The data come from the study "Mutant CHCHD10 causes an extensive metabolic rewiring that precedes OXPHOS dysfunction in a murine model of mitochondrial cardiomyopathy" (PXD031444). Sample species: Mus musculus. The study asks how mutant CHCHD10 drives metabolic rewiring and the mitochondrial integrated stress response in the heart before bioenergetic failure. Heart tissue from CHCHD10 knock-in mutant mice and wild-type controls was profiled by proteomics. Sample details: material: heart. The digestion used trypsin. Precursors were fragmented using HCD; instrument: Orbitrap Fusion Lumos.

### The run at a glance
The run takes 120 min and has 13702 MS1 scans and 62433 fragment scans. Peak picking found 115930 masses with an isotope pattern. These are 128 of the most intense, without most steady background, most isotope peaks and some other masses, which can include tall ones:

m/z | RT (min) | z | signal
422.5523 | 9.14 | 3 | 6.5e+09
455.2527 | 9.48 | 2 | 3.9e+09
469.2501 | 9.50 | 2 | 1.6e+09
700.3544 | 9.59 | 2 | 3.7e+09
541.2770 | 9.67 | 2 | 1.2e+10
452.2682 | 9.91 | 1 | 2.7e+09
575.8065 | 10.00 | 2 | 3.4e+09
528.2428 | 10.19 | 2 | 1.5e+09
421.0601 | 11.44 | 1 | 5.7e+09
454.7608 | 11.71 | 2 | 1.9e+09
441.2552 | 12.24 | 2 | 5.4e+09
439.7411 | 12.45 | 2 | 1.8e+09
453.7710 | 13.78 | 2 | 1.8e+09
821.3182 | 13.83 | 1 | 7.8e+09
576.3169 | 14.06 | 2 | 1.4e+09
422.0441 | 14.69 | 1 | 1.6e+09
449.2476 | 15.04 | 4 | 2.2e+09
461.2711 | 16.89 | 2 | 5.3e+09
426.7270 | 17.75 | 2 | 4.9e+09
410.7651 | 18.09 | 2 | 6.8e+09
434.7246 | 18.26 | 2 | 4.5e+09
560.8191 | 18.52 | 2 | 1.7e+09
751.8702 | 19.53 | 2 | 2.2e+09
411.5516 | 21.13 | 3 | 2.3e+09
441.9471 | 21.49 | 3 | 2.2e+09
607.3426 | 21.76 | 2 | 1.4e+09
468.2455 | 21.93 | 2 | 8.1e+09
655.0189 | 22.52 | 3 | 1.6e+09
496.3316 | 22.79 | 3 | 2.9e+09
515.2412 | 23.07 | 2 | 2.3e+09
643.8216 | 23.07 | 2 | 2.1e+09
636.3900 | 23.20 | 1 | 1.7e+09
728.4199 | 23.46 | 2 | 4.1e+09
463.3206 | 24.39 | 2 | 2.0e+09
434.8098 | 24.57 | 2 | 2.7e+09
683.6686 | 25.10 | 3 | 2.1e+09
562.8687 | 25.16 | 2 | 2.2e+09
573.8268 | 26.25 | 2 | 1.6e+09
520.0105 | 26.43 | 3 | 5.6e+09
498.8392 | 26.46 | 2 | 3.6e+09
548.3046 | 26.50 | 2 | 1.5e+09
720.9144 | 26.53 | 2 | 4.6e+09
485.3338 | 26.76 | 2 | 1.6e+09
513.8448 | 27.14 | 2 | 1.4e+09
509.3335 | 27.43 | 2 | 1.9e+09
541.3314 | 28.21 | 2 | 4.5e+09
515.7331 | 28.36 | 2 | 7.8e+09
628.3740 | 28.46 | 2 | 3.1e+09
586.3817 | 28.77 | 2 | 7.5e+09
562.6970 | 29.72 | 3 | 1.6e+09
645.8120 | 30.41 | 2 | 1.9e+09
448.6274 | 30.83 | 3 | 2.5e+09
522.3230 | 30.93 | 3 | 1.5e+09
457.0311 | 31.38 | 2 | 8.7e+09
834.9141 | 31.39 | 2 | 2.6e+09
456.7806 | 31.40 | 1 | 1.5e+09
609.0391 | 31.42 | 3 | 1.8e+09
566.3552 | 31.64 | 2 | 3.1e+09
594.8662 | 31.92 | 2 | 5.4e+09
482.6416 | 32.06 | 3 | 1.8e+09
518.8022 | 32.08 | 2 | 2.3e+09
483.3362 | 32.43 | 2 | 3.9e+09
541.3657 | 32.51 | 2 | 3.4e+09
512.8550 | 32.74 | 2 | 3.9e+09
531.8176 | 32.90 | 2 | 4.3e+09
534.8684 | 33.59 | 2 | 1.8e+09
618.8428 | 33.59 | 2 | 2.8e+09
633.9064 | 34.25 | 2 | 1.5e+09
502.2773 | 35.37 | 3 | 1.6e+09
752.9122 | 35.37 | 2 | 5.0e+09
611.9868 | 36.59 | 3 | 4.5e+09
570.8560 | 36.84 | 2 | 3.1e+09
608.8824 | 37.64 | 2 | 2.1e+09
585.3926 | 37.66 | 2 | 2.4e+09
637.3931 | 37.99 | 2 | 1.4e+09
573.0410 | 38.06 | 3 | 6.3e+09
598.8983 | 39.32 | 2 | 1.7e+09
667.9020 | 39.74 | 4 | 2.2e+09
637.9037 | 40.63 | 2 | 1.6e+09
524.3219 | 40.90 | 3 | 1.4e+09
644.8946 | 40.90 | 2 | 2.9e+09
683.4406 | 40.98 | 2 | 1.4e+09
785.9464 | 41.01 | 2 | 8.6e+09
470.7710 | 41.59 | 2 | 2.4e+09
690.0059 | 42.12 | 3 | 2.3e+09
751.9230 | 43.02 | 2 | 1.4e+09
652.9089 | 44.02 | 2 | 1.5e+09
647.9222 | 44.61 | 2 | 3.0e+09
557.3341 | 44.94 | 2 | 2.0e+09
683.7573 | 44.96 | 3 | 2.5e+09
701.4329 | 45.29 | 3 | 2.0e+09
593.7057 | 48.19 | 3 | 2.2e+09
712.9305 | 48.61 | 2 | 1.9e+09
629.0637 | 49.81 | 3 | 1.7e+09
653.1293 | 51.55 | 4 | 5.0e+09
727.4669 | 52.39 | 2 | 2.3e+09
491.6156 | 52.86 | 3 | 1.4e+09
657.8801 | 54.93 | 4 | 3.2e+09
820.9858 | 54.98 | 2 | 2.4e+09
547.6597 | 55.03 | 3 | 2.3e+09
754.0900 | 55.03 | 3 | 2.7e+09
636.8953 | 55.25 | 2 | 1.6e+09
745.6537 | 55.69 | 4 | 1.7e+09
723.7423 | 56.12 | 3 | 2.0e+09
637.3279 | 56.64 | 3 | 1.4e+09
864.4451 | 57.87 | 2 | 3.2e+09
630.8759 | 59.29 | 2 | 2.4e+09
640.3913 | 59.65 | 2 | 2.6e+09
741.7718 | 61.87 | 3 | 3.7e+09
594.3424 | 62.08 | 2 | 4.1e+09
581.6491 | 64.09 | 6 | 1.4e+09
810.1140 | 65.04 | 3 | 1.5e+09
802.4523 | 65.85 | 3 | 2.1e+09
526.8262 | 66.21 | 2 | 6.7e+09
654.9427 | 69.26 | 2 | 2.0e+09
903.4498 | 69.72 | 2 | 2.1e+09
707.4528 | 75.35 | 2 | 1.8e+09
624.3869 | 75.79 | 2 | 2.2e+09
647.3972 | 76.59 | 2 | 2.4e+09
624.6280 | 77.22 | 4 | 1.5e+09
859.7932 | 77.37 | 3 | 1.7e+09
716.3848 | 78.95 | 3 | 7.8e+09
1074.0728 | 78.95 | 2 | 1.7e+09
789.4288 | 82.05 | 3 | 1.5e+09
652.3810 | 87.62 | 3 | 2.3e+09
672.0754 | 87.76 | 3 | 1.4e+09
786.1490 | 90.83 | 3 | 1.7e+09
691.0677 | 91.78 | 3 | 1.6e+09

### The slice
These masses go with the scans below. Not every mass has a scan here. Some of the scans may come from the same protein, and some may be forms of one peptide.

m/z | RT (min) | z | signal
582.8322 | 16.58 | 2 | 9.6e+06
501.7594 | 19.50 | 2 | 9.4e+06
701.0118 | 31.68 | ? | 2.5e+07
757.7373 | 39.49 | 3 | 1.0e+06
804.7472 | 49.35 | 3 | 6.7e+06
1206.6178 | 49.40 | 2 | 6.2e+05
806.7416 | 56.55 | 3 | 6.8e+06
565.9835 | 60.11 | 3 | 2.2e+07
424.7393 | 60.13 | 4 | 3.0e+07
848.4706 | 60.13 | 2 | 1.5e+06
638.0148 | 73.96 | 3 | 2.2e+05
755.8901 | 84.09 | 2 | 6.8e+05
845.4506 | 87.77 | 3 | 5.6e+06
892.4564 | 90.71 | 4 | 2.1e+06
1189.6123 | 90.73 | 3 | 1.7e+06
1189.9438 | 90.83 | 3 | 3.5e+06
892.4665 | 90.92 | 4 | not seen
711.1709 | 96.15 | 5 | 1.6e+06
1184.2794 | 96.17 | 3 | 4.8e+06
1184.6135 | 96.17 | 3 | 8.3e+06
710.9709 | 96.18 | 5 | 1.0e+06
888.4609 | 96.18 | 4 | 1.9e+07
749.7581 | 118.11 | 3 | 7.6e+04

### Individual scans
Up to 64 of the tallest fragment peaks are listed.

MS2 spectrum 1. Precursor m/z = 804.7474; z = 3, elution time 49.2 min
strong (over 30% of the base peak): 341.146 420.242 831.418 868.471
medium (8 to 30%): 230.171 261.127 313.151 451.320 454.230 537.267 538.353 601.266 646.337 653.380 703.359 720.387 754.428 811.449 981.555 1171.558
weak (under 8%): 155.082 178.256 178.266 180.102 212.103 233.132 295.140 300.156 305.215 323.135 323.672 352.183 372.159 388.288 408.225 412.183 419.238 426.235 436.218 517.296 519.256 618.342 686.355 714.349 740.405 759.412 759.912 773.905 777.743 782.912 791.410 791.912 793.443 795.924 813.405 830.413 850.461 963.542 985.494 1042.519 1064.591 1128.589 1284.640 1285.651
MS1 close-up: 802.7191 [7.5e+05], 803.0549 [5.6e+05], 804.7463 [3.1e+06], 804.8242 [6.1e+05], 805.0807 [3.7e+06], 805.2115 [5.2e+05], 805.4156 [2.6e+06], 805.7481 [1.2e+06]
Proposed peptide: [TMTpro]-DPEGQPGGELM[Oxidation]LGGTDSK[TMTpro] (near certain)
Labelled peaks: y1 451.320, y2 538.353, y3 653.380, y4 754.428, y5 811.449, y6 868.471, y7 981.555, y8 1128.589, y13^2+ 791.410, b1 420.242, b2 517.296, b3 646.337, b4 703.359, b5 831.418, b7 985.494, b8 1042.519, b9 1171.558, b10 1284.640, y5-H2O 793.443, y6-H2O 850.461, y7-H2O 963.542, y8-CH4SO 1064.591, y13-CH4SO^2+ 759.412, b5-H2O 813.405, a3 618.342, internal PG 155.082, internal PGG 212.103, internal LM[Oxidation]-CO 233.132, internal LM[Oxidation] 261.127, internal GEL 300.156, internal PGGE 341.146, internal PEGQ 412.183, internal PGGEL 454.230, internal PGGELM[Oxidation] 601.266, tag ion 305.215, y13-CH4SO^2+ isotope 759.912, y13^2+ isotope 791.912, b10 isotope 1285.651

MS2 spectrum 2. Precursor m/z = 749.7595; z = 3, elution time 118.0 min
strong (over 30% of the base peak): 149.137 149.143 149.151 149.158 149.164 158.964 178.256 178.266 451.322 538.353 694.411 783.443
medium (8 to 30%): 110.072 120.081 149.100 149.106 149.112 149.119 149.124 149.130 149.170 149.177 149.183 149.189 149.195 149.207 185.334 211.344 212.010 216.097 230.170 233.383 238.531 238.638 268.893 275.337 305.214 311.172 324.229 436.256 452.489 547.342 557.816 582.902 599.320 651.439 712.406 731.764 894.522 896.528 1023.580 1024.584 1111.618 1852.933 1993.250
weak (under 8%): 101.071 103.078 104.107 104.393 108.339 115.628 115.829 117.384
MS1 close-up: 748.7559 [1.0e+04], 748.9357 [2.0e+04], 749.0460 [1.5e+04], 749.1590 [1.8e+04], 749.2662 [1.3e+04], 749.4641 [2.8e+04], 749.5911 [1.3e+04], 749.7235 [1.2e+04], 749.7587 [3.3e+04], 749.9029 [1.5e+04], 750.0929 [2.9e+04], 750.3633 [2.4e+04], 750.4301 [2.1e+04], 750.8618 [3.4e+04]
Proposed peptide: [TMTpro]-MYLALQSLEQDLSK[TMTpro] (near certain)
Labelled peaks: y1 451.322, y2 538.353, y3 651.439, y5 894.522, b1 436.256, b2 599.320, b3 712.406, b4 783.443, b5 896.528, b6 1024.584, b7 1111.618, imm. Q 101.071, tag ion 305.214

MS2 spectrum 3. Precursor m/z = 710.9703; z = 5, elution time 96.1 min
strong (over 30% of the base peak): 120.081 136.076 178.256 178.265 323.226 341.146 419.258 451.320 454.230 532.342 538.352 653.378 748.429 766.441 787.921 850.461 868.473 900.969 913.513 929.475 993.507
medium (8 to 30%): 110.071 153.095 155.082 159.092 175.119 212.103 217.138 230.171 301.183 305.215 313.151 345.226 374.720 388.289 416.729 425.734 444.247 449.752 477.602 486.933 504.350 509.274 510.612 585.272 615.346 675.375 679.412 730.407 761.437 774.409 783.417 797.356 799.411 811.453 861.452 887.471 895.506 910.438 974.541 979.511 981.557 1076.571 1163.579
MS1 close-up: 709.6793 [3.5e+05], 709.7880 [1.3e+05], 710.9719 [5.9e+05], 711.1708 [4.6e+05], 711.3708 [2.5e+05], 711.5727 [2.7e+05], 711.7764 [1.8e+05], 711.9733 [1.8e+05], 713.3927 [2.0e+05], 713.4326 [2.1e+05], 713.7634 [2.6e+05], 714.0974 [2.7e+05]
Against scan 1, this peptide measures about 1138.59 Da heavier. The peaks in common include scan 1's y1, y2, y3, y5, y6 and y7.
Proposed peptide: [TMTpro]-NIFSFYLNRDPEGQPGGELMLGGTDSK[TMTpro] (near certain)
Labelled peaks: y1 451.320, y2 538.352, y3 653.378, y5 811.453, y6 868.473, y7 981.557, y13^2+ 783.417, b1 419.258, b2 532.342, b3 679.412, b4 766.441, b5 913.513, b6 1076.571, b9^2+ 730.407, b10^2+ 787.921, b12^2+ 900.969, b13^2+ 929.475, b14^2+ 993.507, b18^2+ 1163.579, y6-H2O 850.461, y6-H2O^2+ 425.734, y13-H2O^2+ 774.409, b4-H2O 748.429, b5-H2O 895.506, a2 504.350, internal PG 155.082, internal PGG 212.103, internal PGGE 341.146, internal PGGEL 454.230, internal PGGELM 585.272, imm. F 120.081, imm. Y 136.076, tag ion 305.215

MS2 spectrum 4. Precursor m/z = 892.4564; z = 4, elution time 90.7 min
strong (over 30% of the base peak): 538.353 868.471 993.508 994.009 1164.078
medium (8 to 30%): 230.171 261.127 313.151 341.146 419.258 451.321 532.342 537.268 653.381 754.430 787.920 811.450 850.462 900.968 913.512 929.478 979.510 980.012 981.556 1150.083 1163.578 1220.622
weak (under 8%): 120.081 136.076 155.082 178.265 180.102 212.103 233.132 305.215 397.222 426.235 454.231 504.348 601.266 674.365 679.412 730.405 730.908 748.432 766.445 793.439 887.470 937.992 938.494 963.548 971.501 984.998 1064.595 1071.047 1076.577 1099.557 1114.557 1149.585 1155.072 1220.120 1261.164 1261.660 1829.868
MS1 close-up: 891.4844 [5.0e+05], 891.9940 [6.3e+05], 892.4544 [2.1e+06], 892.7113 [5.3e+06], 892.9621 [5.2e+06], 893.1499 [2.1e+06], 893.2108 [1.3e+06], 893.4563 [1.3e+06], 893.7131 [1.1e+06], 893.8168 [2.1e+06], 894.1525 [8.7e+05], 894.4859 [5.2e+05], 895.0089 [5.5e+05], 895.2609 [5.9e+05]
Relative to scan 3, the neutral mass is about 15.98 Da heavier. Recurring here: scan 3's b14^2+, b18^2+, y1, y2, y3, y5, y6 and y7.
Proposed peptide: [TMTpro]-NIFSFYLNRDPEGQPGGELM[Oxidation]LGGTDSK[TMTpro] (near certain)
Labelled peaks: y1 451.321, y2 538.353, y3 653.381, y4 754.430, y5 811.450, y6 868.471, y7 981.556, b1 419.258, b2 532.342, b3 679.412, b4 766.445, b5 913.512, b6 1076.577, b9^2+ 730.405, b10^2+ 787.920, b12^2+ 900.968, b13^2+ 929.478, b14^2+ 993.508, b18^2+ 1163.578, b19^2+ 1220.120, y5-H2O 793.439, y5-H2O^2+ 397.222, y6-H2O 850.462, y7-H2O 963.548, y8-CH4SO 1064.595, b4-H2O 748.432, b14-NH3^2+ 984.998, b18-NH3^2+ 1155.072, a2 504.348, internal PG 155.082, internal PGG 212.103, internal LM[Oxidation]-CO 233.132, internal LM[Oxidation] 261.127, internal PGGE 341.146, internal PGGEL 454.231, internal PGGELM[Oxidation] 601.266, imm. F 120.081, imm. Y 136.076, tag ion 305.215, b9^2+ isotope 730.908, b14^2+ isotope 994.009, b18^2+ isotope 1164.078, b19^2+ isotope 1220.622

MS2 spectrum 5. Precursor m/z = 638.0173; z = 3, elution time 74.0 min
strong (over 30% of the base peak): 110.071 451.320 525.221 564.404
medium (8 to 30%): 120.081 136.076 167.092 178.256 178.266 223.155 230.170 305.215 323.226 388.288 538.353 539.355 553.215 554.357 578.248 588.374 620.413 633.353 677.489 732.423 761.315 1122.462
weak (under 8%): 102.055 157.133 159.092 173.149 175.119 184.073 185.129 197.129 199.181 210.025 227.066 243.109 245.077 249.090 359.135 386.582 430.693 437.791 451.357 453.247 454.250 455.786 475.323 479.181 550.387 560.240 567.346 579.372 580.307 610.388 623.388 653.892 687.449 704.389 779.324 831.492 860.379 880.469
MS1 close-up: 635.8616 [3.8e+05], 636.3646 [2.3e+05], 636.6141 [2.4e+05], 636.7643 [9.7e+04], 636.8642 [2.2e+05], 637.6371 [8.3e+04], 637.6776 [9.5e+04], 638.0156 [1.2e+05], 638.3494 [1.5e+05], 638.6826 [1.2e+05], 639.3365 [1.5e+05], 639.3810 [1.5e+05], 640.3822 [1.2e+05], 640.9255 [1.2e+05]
Proposed peptide: TM[Oxidation]TEVGGSVEDLILK[TMTpro] (near certain)
Labelled peaks: y1 451.320, y2 564.404, y3 677.489, b2 249.090, b4 479.181, b5 578.248, b8 779.324, b11 1122.462, b5-H2O 560.240, b8-H2O 761.315, b9-H2O 860.379, imm. E 102.055, tag ion 305.215

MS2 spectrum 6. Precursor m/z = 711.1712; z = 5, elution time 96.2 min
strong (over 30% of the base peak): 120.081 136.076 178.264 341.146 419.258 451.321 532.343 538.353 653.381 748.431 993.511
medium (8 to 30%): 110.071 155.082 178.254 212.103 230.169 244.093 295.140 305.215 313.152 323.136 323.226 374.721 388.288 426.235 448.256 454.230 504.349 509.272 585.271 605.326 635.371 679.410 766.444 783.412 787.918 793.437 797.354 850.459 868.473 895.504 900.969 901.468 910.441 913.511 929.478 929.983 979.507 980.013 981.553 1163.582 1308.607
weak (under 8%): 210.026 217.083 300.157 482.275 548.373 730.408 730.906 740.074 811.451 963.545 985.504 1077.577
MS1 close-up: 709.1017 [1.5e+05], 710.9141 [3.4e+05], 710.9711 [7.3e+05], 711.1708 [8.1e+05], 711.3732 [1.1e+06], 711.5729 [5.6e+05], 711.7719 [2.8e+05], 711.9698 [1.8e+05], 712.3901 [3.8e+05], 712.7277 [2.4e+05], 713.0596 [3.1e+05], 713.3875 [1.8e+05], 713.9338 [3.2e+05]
Proposed peptide: [TMTpro]-NIFSFYLNRDPEGQPGGELMLGGTDSK[TMTpro] isolated at M+1 (near certain)
Labelled peaks: y1 451.321, y2 538.353, y3 653.381, y5 811.451, y6 868.473, y7 981.553, y13^2+ 783.412, b1 419.258, b2 532.343, b3 679.410, b4 766.444, b5 913.511, b9^2+ 730.408, b10^2+ 787.918, b12^2+ 900.969, b13^2+ 929.478, b14^2+ 993.511, b18^2+ 1163.582, y3-H2O 635.371, y5-H2O 793.437, y6-H2O 850.459, y7-H2O 963.545, y7-H2O^2+ 482.275, b4-H2O 748.431, b5-H2O 895.504, a2 504.349, internal PG 155.082, internal PGG 212.103, internal TD 217.083, internal GGE 244.093, internal GEL 300.157, internal PGGE 341.146, internal PGGEL 454.230, internal PGGELM 585.271, imm. F 120.081, imm. Y 136.076, tag ion 305.215, b9^2+ isotope 730.906, b12^2+ isotope 901.468, b13^2+ isotope 929.983

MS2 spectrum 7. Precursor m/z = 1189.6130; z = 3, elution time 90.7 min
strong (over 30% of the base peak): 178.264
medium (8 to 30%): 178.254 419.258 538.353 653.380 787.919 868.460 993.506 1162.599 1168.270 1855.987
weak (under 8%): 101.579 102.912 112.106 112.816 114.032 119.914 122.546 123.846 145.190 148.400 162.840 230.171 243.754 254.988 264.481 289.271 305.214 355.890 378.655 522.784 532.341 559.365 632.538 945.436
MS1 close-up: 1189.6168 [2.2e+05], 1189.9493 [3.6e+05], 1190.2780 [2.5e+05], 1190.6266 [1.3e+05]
Same neutral mass as scan 4, at another charge and at about the same time. Recurring here: scan 4's b1, b2, b10^2+, b14^2+, y2 and y3.
Proposed peptide: [TMTpro]-NIFSFYLNRDPEGQPGGELM[Oxidation]LGGTDSK[TMTpro] (very likely)
Labelled peaks: y2 538.353, y3 653.380, b1 419.258, b2 532.341, b10^2+ 787.919, b14^2+ 993.506, precursor-CH4SO^3+ 1168.270, tag ion 305.214

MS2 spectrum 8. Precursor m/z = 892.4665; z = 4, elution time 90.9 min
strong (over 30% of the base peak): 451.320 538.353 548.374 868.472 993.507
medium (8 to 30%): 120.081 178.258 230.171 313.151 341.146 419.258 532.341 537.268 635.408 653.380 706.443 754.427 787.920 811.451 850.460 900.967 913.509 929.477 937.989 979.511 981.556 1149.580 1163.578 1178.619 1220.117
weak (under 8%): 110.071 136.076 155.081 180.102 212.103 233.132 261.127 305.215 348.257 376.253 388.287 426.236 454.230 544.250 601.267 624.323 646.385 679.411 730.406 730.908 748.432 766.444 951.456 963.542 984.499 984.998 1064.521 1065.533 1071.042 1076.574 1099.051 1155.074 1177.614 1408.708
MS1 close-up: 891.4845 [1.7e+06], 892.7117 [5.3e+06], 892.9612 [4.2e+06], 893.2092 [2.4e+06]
Same neutral mass as scan 7, at another charge and at about the same time. The peaks in common include that scan's b1, b2, b10^2+, b14^2+, y2 and y3.
Proposed peptide: [TMTpro]-NIFSFYLNRDPEGQPGGELM[Oxidation]LGGTDSK[TMTpro] (very likely)
Labelled peaks: y1 451.320, y2 538.353, y3 653.380, y4 754.427, y5 811.451, y6 868.472, y7 981.556, b1 419.258, b2 532.341, b3 679.411, b4 766.444, b5 913.509, b6 1076.574, b9^2+ 730.406, b10^2+ 787.920, b12^2+ 900.967, b13^2+ 929.477, b14^2+ 993.507, b17^2+ 1099.051, b18^2+ 1163.578, b19^2+ 1220.117, y6-H2O 850.460, y7-H2O 963.542, b4-H2O 748.432, b14-H2O^2+ 984.499, b14-NH3^2+ 984.998, b18-NH3^2+ 1155.074, internal PG 155.081, internal PGG 212.103, internal LM[Oxidation]-CO 233.132, internal LM[Oxidation] 261.127, internal PGGE 341.146, internal PGGEL 454.230, internal PGGELM[Oxidation] 601.267, imm. F 120.081, imm. Y 136.076, tag ion 305.215, b9^2+ isotope 730.908
Probably co-isolated: [TMTpro]-DSWNSGIISVM[Oxidation]SALSVAPSK[TMTpro] (3+, m/z 891.82): y3 635.408, y4 706.443, b6 951.456, b8 1177.614

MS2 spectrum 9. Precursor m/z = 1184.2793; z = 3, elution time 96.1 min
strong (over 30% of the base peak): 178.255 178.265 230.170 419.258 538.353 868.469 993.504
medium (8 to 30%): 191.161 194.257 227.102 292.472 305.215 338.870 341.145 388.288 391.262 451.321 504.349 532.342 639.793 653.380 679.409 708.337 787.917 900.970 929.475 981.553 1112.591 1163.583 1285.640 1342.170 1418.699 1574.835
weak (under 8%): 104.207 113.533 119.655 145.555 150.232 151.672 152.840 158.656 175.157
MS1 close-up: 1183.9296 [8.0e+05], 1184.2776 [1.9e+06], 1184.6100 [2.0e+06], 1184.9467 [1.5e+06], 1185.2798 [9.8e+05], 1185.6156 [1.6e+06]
Same neutral mass as scan 3, at another charge and at about the same time. Recurring here: that scan's b13^2+, b14^2+, b18^2+, y1, y2, y3, y6 and y7.
Proposed peptide: [TMTpro]-NIFSFYLNRDPEGQPGGELMLGGTDSK[TMTpro] (near certain)
Labelled peaks: y1 451.321, y2 538.353, y3 653.380, y6 868.469, y7 981.553, y8 1112.591, b1 419.258, b2 532.342, b3 679.409, b10 1574.835, b10^2+ 787.917, b12^2+ 900.970, b13^2+ 929.475, b14^2+ 993.504, b18^2+ 1163.583, b20^2+ 1285.640, b21^2+ 1342.170, a1 391.262, a2 504.349, internal PE 227.102, internal PGGE 341.145, tag ion 305.215

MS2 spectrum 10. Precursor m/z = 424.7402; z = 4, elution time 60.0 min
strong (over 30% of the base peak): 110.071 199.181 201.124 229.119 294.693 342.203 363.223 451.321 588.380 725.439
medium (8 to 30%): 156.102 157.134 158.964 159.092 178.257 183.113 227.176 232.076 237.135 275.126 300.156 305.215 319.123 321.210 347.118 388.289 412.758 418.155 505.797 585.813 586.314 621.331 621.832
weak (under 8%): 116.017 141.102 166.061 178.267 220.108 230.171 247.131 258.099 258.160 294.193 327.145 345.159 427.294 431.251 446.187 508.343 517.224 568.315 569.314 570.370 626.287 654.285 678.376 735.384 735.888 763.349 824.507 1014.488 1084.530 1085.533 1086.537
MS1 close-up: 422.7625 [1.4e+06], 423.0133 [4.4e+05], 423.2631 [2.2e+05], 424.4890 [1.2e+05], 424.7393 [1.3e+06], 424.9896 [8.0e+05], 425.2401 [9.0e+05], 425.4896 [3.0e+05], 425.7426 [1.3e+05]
Proposed peptide: ILDIAC[Carbamidomethyl]WVHHK[TMTpro] (near certain)
Labelled peaks: y1 451.321, y2 588.380, y2^2+ 294.693, y3 725.439, y3^2+ 363.223, y4 824.507, y4^2+ 412.758, y5^2+ 505.797, y6^2+ 585.813, y7^2+ 621.331, y9^2+ 735.384, b2 227.176, b3 342.203, y2-H2O 570.370, a2 199.181, internal LD-CO 201.124, internal LD 229.119, internal AC[Carbamidomethyl] 232.076, internal VH 237.135, internal HH-CO 247.131, internal HH 275.126, internal DIA 300.156, internal C[Carbamidomethyl]W-CO 319.123, internal IAC[Carbamidomethyl] 345.159, internal C[Carbamidomethyl]W 347.118, internal AC[Carbamidomethyl]W 418.155, internal C[Carbamidomethyl]WV 446.187, internal AC[Carbamidomethyl]WV 517.224, imm. H 110.071, imm. W 159.092, tag ion 305.215, y6^2+ isotope 586.314, y7^2+ isotope 621.832, y9^2+ isotope 735.888

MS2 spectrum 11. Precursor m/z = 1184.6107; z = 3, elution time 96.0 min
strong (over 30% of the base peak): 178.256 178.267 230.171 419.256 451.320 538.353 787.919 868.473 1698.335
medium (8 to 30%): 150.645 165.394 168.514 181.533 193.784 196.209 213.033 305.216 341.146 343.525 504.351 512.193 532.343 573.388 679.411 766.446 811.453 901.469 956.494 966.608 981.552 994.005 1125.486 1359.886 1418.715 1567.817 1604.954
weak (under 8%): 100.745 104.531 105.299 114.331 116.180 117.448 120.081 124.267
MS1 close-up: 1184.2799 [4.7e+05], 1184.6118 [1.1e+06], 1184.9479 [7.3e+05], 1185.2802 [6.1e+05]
Proposed peptide: [TMTpro]-NIFSFYLNRDPEGQPGGELMLGGTDSK[TMTpro] isolated at M+1 (toss-up); or [TMTpro]-NIFSFYLN[Deamidated]RDPEGQPGGELMLGGTDSK[TMTpro] (long shot); or [TMTpro]-NIFSFYLNRDPEGQ[Deamidated]PGGELMLGGTDSK[TMTpro] (long shot)
The extra dalton could be deamidation or an isotope peak.
Labelled peaks under the best match: y1 451.320, y2 538.353, y5 811.453, y6 868.473, y7 981.552, b1 419.256, b2 532.343, b3 679.411, b4 766.446, b10^2+ 787.919, a2 504.351, internal PGGE 341.146, imm. F 120.081, tag ion 305.216

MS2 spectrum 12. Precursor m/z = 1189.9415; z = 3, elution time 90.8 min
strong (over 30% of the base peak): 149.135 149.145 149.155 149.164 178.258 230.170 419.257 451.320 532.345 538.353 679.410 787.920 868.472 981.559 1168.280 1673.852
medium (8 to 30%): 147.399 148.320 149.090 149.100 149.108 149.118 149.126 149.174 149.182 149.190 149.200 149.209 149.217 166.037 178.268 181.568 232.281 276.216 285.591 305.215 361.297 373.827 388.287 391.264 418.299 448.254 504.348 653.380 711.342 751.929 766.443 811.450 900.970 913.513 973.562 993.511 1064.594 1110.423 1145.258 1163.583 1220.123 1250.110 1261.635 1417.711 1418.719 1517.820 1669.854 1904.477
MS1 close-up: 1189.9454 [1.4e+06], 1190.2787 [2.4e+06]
Proposed peptide: [TMTpro]-NIFSFYLNRDPEGQPGGELM[Oxidation]LGGTDSK[TMTpro] isolated at M+1 (near certain)
Labelled peaks: y1 451.320, y2 538.353, y3 653.380, y5 811.450, y6 868.472, y7 981.559, b1 419.257, b2 532.345, b3 679.410, b4 766.443, b5 913.513, b10^2+ 787.920, b12^2+ 900.970, b14^2+ 993.511, b18^2+ 1163.583, b19^2+ 1220.123, y8-CH4SO 1064.594, y13-CH4SO 1517.820, a1 391.264, a2 504.348, precursor-CH4SO^3+ 1168.280, tag ion 305.215

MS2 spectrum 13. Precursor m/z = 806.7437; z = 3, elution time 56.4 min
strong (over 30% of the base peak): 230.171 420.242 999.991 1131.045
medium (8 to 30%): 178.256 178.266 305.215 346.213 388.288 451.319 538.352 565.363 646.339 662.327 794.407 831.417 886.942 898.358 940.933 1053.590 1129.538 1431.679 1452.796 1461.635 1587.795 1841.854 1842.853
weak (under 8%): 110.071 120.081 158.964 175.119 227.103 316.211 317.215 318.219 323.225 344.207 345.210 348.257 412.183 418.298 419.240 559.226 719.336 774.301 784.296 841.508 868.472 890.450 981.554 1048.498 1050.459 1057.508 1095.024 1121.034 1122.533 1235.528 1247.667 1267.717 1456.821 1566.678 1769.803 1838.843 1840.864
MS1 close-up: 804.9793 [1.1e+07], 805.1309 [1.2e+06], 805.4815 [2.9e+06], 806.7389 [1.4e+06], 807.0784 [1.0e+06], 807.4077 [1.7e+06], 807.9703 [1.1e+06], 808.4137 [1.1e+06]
Proposed peptide: [TMTpro]-DPEGQPGGELMLGGTDSK[TMTpro] plus a sodium ion in place of a proton (+21.982 Da), site not determined (toss-up)
Labelled peaks: y1 451.319, y2 538.352, y6 868.472, y7 981.554, y13 1587.795, y13^2+ 794.407, y15^2+ 886.942, y17^2+ 999.991, b1 420.242, b3 646.339, b5 831.417, internal PEGQ 412.183, tag ion 305.215

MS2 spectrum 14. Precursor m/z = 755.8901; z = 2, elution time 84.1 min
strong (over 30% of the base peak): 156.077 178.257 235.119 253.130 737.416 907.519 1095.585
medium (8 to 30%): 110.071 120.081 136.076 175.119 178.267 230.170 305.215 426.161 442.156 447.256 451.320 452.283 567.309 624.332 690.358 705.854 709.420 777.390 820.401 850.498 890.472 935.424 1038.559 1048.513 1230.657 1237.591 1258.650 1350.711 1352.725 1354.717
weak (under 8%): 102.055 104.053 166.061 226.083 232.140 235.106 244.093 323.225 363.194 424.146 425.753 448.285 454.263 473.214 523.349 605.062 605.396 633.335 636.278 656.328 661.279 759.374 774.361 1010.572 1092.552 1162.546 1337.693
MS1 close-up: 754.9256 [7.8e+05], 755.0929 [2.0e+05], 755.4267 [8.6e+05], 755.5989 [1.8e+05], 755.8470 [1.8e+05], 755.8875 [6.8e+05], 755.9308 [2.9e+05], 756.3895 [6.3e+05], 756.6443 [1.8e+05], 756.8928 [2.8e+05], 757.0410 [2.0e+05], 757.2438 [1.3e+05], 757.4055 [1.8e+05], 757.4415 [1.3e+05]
Proposed peptide: [TMTpro]-FDGILGMGYPH (near certain)
Labelled peaks: y1 156.077, y2 253.130, y4 473.214, y6 661.279, y7 774.361, b1 452.283, b2 567.309, b3 624.332, b4 737.416, b5 850.498, b6 907.519, b7 1038.559, b8 1095.585, b9 1258.650, y2-H2O 235.119, b10-H2O 1337.693, a4 709.420, a7 1010.572, a9 1230.657, imm. M 104.053, imm. H 110.071, imm. F 120.081, imm. Y 136.076, tag ion 305.215

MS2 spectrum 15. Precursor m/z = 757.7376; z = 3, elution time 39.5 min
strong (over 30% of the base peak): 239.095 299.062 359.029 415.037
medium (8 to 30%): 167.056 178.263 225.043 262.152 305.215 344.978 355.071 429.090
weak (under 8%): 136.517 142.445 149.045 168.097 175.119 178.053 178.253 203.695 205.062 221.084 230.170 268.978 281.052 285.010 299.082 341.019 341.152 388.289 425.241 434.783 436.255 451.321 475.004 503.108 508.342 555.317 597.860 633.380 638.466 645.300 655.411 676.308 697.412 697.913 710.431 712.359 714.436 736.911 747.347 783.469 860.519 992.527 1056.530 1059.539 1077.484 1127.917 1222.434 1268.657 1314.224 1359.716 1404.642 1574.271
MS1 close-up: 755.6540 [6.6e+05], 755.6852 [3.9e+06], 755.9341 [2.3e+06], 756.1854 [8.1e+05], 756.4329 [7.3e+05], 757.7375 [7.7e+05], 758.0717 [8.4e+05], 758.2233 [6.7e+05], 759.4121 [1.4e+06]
Proposed peptide: [TMTpro]-MK[TMTpro]PTQAQMAPAMDSR (very likely)
Labelled peaks: y1 175.119, y2 262.152, y6 676.308, y7 747.347, y10 1077.484, b1 436.255, b2^2+ 434.783, b5^2+ 597.860, b6^2+ 633.380, b7^2+ 697.412, tag ion 305.215, b7^2+ isotope 697.913

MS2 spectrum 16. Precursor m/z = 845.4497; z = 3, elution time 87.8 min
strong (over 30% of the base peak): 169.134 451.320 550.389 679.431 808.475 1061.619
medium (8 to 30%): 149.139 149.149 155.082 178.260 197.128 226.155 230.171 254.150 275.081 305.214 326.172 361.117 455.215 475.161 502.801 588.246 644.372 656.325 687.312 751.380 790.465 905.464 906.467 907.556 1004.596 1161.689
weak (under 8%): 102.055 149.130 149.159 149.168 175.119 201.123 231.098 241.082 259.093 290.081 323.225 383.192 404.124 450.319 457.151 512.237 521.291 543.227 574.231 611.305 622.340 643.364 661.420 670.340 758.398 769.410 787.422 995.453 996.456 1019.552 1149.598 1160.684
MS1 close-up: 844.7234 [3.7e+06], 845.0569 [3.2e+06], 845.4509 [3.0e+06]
Proposed peptide: GGC[Carbamidomethyl]EAIVDTGTSLLVGPVEEVK[TMTpro] (near certain)
Labelled peaks: y1 451.320, y2 550.389, y3 679.431, y4 808.475, y6 1004.596, y6^2+ 502.801, y7 1061.619, y8 1160.684, b3 275.081, b4 404.124, b5 475.161, b6 588.246, b7 687.312, y3-H2O 661.420, y4-H2O 790.465, b5-H2O 457.151, internal GP 155.082, internal PV-CO 169.134, internal PV 197.128, internal SL 201.123, internal EE-CO 231.098, internal EE-H2O 241.082, internal VGP 254.150, internal EE 259.093, internal C[Carbamidomethyl]E 290.081, internal PVE 326.172, internal C[Carbamidomethyl]EA 361.117, internal GPVE 383.192, internal PVEE 455.215, imm. E 102.055, tag ion 305.214, y8 isotope 1161.689

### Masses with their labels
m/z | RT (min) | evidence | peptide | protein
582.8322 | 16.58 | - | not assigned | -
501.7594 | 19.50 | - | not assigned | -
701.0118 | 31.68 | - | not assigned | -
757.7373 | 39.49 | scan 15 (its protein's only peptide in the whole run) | [TMTpro]-MK[TMTpro]PTQAQMAPAMDSR | Slc25a34 (rests on one peptide)
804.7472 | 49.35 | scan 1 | [TMTpro]-DPEGQPGGELM[Oxidation]LGGTDSK[TMTpro] | Ctsd
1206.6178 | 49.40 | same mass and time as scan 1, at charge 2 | [TMTpro]-DPEGQPGGELM[Oxidation]LGGTDSK[TMTpro] | Ctsd
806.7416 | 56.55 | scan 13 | [TMTpro]-DPEGQPGGELMLGGTDSK[TMTpro] plus a sodium ion in place of a proton (+21.982 Da), site not determined (only a guess) | Ctsd, if the peptide is right
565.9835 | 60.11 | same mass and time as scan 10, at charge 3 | ILDIAC[Carbamidomethyl]WVHHK[TMTpro] | Ctsd
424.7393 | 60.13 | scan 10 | ILDIAC[Carbamidomethyl]WVHHK[TMTpro] | Ctsd
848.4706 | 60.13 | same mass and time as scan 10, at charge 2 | ILDIAC[Carbamidomethyl]WVHHK[TMTpro] | Ctsd
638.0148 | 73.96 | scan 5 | TM[Oxidation]TEVGGSVEDLILK[TMTpro] | Ctsd
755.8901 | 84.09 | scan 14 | [TMTpro]-FDGILGMGYPH | Ctsd
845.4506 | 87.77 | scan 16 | GGC[Carbamidomethyl]EAIVDTGTSLLVGPVEEVK[TMTpro] | Ctsd
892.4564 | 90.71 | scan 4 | [TMTpro]-NIFSFYLNRDPEGQPGGELM[Oxidation]LGGTDSK[TMTpro] | Ctsd
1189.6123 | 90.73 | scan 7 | [TMTpro]-NIFSFYLNRDPEGQPGGELM[Oxidation]LGGTDSK[TMTpro] | Ctsd
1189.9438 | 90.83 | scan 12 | [TMTpro]-NIFSFYLNRDPEGQPGGELM[Oxidation]LGGTDSK[TMTpro] isolated at M+1 | Ctsd
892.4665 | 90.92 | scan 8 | [TMTpro]-NIFSFYLNRDPEGQPGGELM[Oxidation]LGGTDSK[TMTpro] | Ctsd
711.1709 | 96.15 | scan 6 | [TMTpro]-NIFSFYLNRDPEGQPGGELMLGGTDSK[TMTpro] isolated at M+1 | Ctsd
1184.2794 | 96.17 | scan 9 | [TMTpro]-NIFSFYLNRDPEGQPGGELMLGGTDSK[TMTpro] | Ctsd
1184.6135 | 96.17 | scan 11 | [TMTpro]-NIFSFYLNRDPEGQPGGELMLGGTDSK[TMTpro] isolated at M+1 (uncertain) | Ctsd
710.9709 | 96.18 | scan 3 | [TMTpro]-NIFSFYLNRDPEGQPGGELMLGGTDSK[TMTpro] | Ctsd
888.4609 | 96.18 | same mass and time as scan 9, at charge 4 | [TMTpro]-NIFSFYLNRDPEGQPGGELMLGGTDSK[TMTpro] | Ctsd
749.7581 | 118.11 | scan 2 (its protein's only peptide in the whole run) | [TMTpro]-MYLALQSLEQDLSK[TMTpro] | Med1 (rests on one peptide)

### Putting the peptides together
- Scans 1, 3, 4, 5, 6, 7, 8, 9, 10, 11, 12, 14 and 16: 6 peptides of Cathepsin D (Ctsd, P18242). These scans cover residues 35-49, 112-122, 193-203, 225-251 and 286-307 of its 410 residues. Scan 13 may belong here too.